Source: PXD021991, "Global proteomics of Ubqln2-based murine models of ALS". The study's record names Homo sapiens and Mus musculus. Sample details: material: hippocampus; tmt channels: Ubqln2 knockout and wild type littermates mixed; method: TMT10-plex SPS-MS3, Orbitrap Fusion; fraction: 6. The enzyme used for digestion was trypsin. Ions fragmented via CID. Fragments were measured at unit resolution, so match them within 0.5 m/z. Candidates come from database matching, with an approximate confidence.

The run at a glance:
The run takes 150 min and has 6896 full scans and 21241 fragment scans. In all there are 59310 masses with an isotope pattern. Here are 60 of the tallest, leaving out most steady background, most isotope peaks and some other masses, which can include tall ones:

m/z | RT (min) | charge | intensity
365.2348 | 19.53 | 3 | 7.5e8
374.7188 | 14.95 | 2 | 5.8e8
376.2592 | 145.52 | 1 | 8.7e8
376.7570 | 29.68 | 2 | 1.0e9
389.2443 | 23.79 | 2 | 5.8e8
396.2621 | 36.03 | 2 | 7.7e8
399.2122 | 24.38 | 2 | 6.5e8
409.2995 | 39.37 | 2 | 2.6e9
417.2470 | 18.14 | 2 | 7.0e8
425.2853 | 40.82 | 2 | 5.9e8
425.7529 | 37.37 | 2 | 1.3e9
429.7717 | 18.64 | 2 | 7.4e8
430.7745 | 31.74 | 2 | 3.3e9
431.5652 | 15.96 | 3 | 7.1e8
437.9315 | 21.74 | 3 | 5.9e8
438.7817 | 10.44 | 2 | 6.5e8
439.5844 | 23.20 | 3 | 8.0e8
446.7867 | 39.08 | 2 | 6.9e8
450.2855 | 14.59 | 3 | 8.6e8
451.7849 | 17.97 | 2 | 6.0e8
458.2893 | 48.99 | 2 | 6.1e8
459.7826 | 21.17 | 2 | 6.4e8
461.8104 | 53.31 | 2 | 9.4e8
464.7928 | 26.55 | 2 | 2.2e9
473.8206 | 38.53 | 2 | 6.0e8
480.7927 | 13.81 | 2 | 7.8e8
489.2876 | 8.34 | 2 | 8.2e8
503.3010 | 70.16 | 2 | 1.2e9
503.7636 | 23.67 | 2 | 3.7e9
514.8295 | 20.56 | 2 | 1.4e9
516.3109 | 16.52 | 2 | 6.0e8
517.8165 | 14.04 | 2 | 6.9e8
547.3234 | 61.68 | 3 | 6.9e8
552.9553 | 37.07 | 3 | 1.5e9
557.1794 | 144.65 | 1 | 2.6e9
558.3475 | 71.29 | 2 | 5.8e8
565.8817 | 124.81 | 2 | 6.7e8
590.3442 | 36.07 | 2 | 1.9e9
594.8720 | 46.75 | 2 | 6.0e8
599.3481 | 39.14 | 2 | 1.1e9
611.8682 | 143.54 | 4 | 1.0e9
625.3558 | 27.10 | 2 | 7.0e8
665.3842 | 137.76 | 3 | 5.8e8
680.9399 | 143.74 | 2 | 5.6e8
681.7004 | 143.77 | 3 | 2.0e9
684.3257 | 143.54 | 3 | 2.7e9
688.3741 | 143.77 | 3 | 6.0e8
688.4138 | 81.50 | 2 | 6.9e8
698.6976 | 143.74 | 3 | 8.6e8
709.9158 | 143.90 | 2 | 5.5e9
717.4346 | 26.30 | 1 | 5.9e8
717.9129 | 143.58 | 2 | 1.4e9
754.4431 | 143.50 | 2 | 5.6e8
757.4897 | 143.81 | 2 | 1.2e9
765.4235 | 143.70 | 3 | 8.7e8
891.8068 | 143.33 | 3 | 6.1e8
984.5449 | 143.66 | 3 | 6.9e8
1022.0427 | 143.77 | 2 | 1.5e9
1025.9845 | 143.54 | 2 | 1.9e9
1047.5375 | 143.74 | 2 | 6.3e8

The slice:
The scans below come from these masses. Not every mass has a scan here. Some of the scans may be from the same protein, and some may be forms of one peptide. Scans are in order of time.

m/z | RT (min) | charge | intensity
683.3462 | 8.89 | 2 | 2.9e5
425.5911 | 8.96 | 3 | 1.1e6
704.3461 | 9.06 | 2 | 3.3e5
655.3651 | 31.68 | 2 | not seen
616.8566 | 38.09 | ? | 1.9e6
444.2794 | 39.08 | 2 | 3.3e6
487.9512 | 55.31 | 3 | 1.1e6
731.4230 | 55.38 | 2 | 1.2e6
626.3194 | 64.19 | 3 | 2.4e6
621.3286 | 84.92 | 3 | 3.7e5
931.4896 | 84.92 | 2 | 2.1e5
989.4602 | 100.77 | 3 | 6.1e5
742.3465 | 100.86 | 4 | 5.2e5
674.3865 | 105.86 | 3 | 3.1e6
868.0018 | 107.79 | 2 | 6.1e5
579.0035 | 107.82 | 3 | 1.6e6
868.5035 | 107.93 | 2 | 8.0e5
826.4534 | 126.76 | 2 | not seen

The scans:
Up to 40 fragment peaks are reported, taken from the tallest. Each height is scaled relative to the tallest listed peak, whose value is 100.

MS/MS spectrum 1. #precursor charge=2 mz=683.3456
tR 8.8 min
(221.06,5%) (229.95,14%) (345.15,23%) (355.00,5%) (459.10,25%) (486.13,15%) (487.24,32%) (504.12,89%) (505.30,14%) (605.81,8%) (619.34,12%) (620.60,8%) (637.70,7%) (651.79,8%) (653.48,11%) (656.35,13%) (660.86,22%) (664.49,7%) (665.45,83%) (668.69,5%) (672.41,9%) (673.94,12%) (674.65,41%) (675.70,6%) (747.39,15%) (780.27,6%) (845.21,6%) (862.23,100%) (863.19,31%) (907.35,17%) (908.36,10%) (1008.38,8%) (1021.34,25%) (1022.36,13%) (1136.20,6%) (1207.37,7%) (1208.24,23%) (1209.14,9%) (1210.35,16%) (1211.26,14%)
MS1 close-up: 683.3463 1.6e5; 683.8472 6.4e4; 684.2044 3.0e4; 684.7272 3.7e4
Peaks accounted for: 504.12 y2 +QK(+229.16); 747.39 y4 +QD; 907.35 y5 +C(+57.02); 1021.34 y6 +N; 345.15 b1 +(+229.16)-N(+0.98); 459.10 b2 +N; 862.23 b5 +C(+57.02)QD; 486.13 y2-H2O; 487.24 y2-NH3; 845.21 b5-NH3; 619.34 y3 or b3; 674.65 prec-H2O 2+; 505.30 y2 13C; 863.19 b5 13C; 908.36 y5 13C; 1022.36 y6 13C
Proposed sequence: (+229.16)-N(+0.98)NC(+57.02)QDQK(+229.16)
How sure: high
Close rivals: (+229.16)-NN(+0.98)C(+57.02)QDQK(+229.16) (very low)
Protein: Calmodulin-regulated spectrin-associated protein 1 (Camsap1, A2AHC3)

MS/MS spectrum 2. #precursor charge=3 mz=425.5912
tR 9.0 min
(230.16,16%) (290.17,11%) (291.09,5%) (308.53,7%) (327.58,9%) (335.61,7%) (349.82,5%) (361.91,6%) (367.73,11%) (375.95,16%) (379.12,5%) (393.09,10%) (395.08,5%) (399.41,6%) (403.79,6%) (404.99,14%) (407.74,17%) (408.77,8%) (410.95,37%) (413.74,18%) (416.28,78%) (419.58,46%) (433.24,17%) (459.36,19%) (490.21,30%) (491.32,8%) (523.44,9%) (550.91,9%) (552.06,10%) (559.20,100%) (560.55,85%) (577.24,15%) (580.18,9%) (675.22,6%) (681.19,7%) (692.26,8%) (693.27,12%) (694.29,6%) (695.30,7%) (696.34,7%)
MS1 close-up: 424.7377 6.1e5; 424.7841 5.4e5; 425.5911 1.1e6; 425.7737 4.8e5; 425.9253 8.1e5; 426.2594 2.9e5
Peaks accounted for: 375.95 y1 +K(+229.16); 433.24 y2 +G; 490.21 y3 +G; 577.24 y4 +S; 349.82 b5 2+; 393.09 b6 2+ +S; 290.17 b4-H2O 2+; 416.28 y2-NH3 or y7 2+; 419.58 prec-H2O 3+; 491.32 y3 13C
Proposed sequence: (+229.16)-RGPGTSGGK(+229.16)
How sure: very high
Protein: WAS/WASL-interacting protein family member 3 (Wipf3, P0C7L0)

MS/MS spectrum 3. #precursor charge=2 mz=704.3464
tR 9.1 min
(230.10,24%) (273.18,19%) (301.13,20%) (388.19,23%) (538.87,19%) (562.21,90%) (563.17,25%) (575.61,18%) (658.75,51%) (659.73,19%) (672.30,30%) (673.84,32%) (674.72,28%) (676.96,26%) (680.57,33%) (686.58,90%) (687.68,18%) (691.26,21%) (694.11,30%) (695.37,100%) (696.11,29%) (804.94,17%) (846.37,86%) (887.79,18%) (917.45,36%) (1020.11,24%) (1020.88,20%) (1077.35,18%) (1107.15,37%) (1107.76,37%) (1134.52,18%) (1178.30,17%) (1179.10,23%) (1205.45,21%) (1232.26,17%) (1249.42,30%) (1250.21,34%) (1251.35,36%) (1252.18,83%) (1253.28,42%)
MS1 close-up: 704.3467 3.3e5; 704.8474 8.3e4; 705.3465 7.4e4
Peaks accounted for: 562.21 y5; 691.26 y6 +E; 301.13 b1 +(+229.16)-A; 388.19 b2 +S; 846.37 b6; 917.45 b7 +A; 1077.35 b8 +C(+57.02); 1134.52 b9 +G; 273.18 a1; 695.37 prec-H2O 2+; 696.11 prec-NH3 2+; 563.17 y5 13C
Proposed sequence: (+229.16)-ASSQNEAC(+57.02)GVR
How sure: very high
Protein: KN motif and ankyrin repeat domains 1 (Kank1, E9Q238)

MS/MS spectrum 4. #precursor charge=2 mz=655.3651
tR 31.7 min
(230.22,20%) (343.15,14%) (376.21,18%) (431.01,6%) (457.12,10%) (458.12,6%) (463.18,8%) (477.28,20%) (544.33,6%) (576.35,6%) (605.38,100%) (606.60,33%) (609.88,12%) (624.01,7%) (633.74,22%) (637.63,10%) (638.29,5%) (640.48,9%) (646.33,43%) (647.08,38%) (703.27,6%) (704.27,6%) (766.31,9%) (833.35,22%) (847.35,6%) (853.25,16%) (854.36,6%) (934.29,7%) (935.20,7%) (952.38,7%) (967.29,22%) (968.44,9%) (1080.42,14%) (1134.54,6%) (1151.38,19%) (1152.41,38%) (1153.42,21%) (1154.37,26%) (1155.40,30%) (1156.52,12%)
Peaks accounted for: 376.21 y1 +K(+229.16); 477.28 y2 +T; 766.31 y4 +C(+57.02)E; 853.25 y5 +S; 967.29 y6 +N; 343.15 b1 +(+229.16)-L; 457.12 b2 +N; 544.33 b3 +S; 704.27 b4 +C(+57.02); 833.35 b5 +E; 934.29 b6 +T; 646.33 prec-H2O 2+; 854.36 y5 13C; 968.44 y6 13C
Proposed sequence: (+229.16)-LNSC(+57.02)ETK(+229.16)
How sure: very high
Protein: Calmodulin-regulated spectrin-associated protein 1 (Camsap1, A2AHC3)

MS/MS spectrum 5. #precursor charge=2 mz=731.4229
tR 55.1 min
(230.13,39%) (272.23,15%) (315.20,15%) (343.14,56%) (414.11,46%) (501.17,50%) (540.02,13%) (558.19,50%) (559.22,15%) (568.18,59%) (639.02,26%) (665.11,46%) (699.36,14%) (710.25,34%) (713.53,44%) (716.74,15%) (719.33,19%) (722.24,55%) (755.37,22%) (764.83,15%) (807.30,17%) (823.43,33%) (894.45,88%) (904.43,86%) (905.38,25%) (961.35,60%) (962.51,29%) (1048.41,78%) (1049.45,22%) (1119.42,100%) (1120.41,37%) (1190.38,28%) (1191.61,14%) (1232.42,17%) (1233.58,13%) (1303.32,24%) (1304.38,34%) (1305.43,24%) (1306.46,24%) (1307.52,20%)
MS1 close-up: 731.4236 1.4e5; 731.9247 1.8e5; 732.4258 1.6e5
Peaks accounted for: 272.23 y2 +PR; 568.18 y5 +PAQ; 710.25 y7 +AA; 807.30 y8 +P; 904.43 y9 +P; 961.35 y10 +G; 1048.41 y11 +S; 1119.42 y12 +A; 343.14 b1 +(+229.16)-L; 414.11 b2 +A; 501.17 b3 +S; 558.19 b4 +G; 823.43 b7 +PPA; 894.45 b8 +A; 315.20 a1; 722.24 prec-H2O 2+; 559.22 b4 13C; 905.38 y9 13C; 962.51 y10 13C; 1049.45 y11 13C; 1120.41 y12 13C
Proposed sequence: (+229.16)-LASGPPAAPAQPR
How sure: very high
Protein: Rho guanine nucleotide exchange factor 17 (Arhgef17, Q80U35)

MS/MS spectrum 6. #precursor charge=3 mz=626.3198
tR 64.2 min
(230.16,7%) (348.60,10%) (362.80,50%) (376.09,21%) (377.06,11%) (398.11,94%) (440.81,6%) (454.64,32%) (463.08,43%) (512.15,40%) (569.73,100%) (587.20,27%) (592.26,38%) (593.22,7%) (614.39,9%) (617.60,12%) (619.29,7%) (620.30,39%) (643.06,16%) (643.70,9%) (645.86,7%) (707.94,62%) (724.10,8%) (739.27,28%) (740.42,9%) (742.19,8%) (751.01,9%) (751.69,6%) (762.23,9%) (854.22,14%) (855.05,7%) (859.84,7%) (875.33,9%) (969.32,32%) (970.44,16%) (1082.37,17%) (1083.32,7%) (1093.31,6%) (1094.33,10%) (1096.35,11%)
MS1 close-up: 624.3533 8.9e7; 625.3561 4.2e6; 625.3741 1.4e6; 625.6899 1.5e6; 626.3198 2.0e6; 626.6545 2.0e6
Peaks accounted for: 376.09 y1 +K(+229.16); 463.08 y2 +S; 592.26 y3 +E; 739.27 y4 +F; 854.22 y5 +D; 969.32 y6 +D; 1082.37 y7 +I; 645.86 y9 2+ +HA; 230.16 b3 2+ +(+229.16)-N(+0.98)GG; 587.20 b4 +Q; 724.10 b5 +H; 362.80 b5 2+; 398.11 b6 2+ +A; 454.64 b7 2+ +I; 512.15 b8 2+ +D; 569.73 b9 2+ +D; 643.06 b10 2+ +F; 707.94 b11 2+ +E; 751.01 b12 2+ +S; 742.19 b12-H2O 2+; 620.30 prec-H2O 3+; 593.22 y3 13C; 740.42 y4 13C; 855.05 y5 13C; 970.44 y6 13C; 1083.32 y7 13C
Proposed sequence: (+229.16)-N(+0.98)GGQHAIDDFESK(+229.16)
How sure: high
Close rivals: (+229.16)-NGGQ(+0.98)HAIDDFESK(+229.16) (very low)
Protein: WAS/WASL-interacting protein family member 3 (Wipf3, P0C7L0)

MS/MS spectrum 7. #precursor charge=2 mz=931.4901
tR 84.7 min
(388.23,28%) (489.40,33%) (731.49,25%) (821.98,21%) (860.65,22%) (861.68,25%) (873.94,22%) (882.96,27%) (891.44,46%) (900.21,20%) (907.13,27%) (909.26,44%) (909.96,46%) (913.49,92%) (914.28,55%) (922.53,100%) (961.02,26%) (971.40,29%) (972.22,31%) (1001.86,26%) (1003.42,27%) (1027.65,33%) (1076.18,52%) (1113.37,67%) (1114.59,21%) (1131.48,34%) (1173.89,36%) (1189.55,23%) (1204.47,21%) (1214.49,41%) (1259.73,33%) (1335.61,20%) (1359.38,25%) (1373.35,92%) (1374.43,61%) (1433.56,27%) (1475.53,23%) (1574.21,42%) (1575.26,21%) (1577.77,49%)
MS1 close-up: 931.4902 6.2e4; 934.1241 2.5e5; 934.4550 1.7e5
Peaks accounted for: 731.49 y6; 860.65 y7 +E; 1076.18 y9 +SE; 1189.55 y10 +L; 1373.35 y12 +PS; 388.23 b2 +(+229.16)-SA; 489.40 b3 +T; 1131.48 b9; 1259.73 b10 +Q; 971.40 y8-H2O; 922.53 prec-H2O 2+; 1374.43 y12 13C
Proposed sequence: (+229.16)-SATPSLSEEQVSELR
How sure: very high
Protein: Frmpd3 (Frmpd3, A0A3G0YW97)

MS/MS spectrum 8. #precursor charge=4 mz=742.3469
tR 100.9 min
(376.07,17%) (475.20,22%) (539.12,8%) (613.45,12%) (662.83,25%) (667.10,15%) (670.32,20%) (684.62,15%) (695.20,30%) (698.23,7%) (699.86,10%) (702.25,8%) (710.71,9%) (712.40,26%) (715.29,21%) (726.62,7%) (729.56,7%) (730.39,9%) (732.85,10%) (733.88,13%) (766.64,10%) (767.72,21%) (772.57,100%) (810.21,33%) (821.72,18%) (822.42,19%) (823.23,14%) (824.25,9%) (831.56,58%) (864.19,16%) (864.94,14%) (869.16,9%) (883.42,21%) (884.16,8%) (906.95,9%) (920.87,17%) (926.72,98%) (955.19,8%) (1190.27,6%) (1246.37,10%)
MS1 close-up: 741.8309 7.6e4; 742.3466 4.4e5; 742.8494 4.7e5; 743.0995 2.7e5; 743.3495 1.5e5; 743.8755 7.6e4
Peaks accounted for: 475.20 y2 +VK(+229.16); 702.25 y4 +NI; 613.45 y9 2+; 670.32 y10 2+ +N; 772.57 y12 2+ +GF; 821.72 y13 2+ +V; 715.29 y17 3+; 810.21 y19 3+ +QR; 883.42 y21 3+ +GY; 926.72 y22 3+ +E; 539.12 b4; 667.10 b5 +Q; 662.83 b10 2+; 712.40 b11 2+ +V; 906.95 b15 2+; 1190.27 b20 2+; 1246.37 b21 2+ +I; 831.56 b21 3+; 376.07 y1 or b3
Proposed sequence: (+42.01)-M(+15.99)EGYQRPC(+57.02)DEVGFNADEAHNIVK(+229.16)
How sure: very high
Protein: Dynein light chain Tctex-type 3 (Dynlt3, P56387)

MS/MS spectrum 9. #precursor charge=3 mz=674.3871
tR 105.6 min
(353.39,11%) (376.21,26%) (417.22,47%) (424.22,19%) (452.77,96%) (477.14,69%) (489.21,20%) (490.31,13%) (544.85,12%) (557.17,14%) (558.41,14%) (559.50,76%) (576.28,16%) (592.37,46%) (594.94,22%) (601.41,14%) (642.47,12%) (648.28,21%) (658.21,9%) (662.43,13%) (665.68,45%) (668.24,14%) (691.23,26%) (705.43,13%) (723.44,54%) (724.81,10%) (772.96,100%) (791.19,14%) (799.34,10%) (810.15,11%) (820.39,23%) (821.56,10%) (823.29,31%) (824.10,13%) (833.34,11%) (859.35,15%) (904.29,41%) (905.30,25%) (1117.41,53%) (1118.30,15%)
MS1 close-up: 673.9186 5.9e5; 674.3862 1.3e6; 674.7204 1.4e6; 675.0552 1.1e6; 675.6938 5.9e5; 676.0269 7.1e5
Peaks accounted for: 376.21 y1 +K(+229.16); 477.14 y2 +T; 576.28 y3 +V; 691.23 y4 +D; 820.39 y5 +E; 1117.41 y8 +PSL; 559.50 y8 2+; 594.94 y9 2+ +A; 799.34 y13 2+; 424.22 b2 +(+229.16)-GH; 705.43 b5 +PAL; 353.39 b5 2+; 833.34 b6 +Q; 417.22 b6 2+; 904.29 b7 +A; 452.77 b7 2+; 544.85 b9 2+ +PS; 601.41 b10 2+ +L; 665.68 b11 2+ +E; 723.44 b12 2+ +D; 772.96 b13 2+ +V; 823.29 b14 2+ +T; 592.37 b4 or b10-H2O 2+; 668.24 prec-H2O 3+; 821.56 y5 13C; 905.30 b7 13C; 1118.30 y8 13C
Proposed sequence: (+229.16)-GHPALQAPSLEDVTK(+229.16)
How sure: very high
Protein: Rho guanine nucleotide exchange factor 17 (Arhgef17, Q80U35)

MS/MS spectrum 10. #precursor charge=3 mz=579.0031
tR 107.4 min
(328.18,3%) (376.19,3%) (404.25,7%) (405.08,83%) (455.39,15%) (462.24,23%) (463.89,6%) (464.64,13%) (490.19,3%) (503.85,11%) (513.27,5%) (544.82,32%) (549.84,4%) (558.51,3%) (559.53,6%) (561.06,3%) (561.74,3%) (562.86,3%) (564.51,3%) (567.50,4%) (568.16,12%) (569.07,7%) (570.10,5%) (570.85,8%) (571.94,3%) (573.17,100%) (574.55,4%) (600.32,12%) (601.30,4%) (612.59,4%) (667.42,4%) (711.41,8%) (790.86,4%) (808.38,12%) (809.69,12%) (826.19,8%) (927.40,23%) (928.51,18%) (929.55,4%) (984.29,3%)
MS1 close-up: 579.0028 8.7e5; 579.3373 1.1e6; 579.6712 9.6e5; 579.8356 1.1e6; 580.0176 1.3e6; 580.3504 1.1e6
Peaks accounted for: 711.41 y7; 808.38 y8 +P; 405.08 y8 2+; 568.16 y11 2+ +PET; 600.32 b4; 927.40 b7 +PET; 464.64 b7 2+; 503.85 b8-H2O 2+; 455.39 y9 2+ or b7-H2O 2+; 573.17 prec-H2O 3+; 601.30 b4 13C
Proposed sequence: (+229.16)-ALVSPETPPTPGALR
How sure: high
Protein: Rho guanine nucleotide exchange factor 17 (Arhgef17, Q80U35)

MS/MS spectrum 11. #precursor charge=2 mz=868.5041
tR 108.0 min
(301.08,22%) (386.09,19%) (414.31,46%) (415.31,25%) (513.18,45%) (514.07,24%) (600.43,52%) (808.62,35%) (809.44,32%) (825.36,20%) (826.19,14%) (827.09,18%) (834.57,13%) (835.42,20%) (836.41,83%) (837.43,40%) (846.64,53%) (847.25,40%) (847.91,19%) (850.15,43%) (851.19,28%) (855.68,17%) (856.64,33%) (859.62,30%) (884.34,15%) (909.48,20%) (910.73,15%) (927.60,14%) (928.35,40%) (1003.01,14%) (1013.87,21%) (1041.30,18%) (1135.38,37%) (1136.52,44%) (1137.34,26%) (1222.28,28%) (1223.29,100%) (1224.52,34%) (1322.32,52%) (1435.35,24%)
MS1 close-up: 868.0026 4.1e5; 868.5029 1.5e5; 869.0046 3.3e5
Peaks accounted for: 808.62 y8; 909.48 y9 +T; 1135.38 y11 +PE; 301.08 b1 +(+229.16)-A; 414.31 b2 +L; 600.43 b4 +VS; 927.60 b7 +PET; 386.09 a2; 513.18 y5 or b3; 1222.28 y12 or b10
Proposed sequence: (+229.16)-ALVSPETPPTPGALR with an M+1 precursor
How sure: very high
Protein: Rho guanine nucleotide exchange factor 17 (Arhgef17, Q80U35)

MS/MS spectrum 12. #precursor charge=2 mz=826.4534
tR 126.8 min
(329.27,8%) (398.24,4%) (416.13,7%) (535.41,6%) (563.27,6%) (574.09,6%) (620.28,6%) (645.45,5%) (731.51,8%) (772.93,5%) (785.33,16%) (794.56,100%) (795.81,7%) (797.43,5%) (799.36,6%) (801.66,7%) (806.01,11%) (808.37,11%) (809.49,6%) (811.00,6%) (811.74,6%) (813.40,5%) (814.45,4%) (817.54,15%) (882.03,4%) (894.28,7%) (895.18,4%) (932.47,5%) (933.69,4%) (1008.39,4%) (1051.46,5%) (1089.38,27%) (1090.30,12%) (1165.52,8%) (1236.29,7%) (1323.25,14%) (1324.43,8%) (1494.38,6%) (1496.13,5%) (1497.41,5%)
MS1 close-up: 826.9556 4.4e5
Peaks accounted for: 574.09 y6; 1089.38 y11; 1323.25 y13 +SF; 329.27 b1 +(+229.16)-V; 416.13 b2 +S; 563.27 b3 +F; 731.51 b5 +PA; 894.28 b6 +Y; 1165.52 b9 +LAS; 398.24 b2-H2O; 535.41 a3; 817.54 prec-H2O 2+; 895.18 b6 13C; 1090.30 y11 13C; 1324.43 y13 13C
Proposed sequence: (+229.16)-VSFPAYLASPAGSR
How sure: very high
Protein: Rho guanine nucleotide exchange factor 17 (Arhgef17, Q80U35)

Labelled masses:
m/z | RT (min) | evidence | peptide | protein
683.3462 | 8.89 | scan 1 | (+229.16)-N(+0.98)NC(+57.02)QDQK(+229.16) (site uncertain) | Camsap1
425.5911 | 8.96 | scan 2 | (+229.16)-RGPGTSGGK(+229.16) | Wipf3
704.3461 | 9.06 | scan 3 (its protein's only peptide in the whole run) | (+229.16)-ASSQNEAC(+57.02)GVR | Kank1 (rests on one peptide)
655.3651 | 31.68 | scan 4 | (+229.16)-LNSC(+57.02)ETK(+229.16) | Camsap1
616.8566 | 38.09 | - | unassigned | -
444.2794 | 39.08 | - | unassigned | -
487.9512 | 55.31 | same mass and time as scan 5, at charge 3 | (+229.16)-LASGPPAAPAQPR | Arhgef17
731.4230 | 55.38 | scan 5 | (+229.16)-LASGPPAAPAQPR | Arhgef17
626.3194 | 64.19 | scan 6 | (+229.16)-N(+0.98)GGQHAIDDFESK(+229.16) (site uncertain) | Wipf3
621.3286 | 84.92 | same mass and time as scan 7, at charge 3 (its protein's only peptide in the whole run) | (+229.16)-SATPSLSEEQVSELR | Frmpd3 (rests on one peptide)
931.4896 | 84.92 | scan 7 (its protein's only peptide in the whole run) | (+229.16)-SATPSLSEEQVSELR | Frmpd3 (rests on one peptide)
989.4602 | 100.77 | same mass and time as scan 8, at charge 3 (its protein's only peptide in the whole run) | (+42.01)-M(+15.99)EGYQRPC(+57.02)DEVGFNADEAHNIVK(+229.16) | Dynlt3 (rests on one peptide)
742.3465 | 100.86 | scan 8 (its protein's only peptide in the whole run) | (+42.01)-M(+15.99)EGYQRPC(+57.02)DEVGFNADEAHNIVK(+229.16) | Dynlt3 (rests on one peptide)
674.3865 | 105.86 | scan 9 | (+229.16)-GHPALQAPSLEDVTK(+229.16) | Arhgef17
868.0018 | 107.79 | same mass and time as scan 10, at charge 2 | (+229.16)-ALVSPETPPTPGALR | Arhgef17
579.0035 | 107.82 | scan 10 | (+229.16)-ALVSPETPPTPGALR | Arhgef17
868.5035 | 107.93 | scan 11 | (+229.16)-ALVSPETPPTPGALR with an M+1 precursor | Arhgef17
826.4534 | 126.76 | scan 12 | (+229.16)-VSFPAYLASPAGSR | Arhgef17

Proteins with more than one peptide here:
- Scans 1 and 4: 2 peptides of Calmodulin-regulated spectrin-associated protein 1 (Camsap1, A2AHC3). These scans cover residues 821-827 and 1051-1057 of its 1581 residues.
- Scans 2 and 6: 2 peptides of WAS/WASL-interacting protein family member 3 (Wipf3, P0C7L0). These scans cover residues 373-381 and 410-422 of its 485 residues.
- Scans 5, 9, 10, 11 and 12: 4 peptides of Rho guanine nucleotide exchange factor 17 (Arhgef17, Q80U35). These scans cover residues 61-73, 369-382, 686-700 and 986-1000 of its 2057 residues.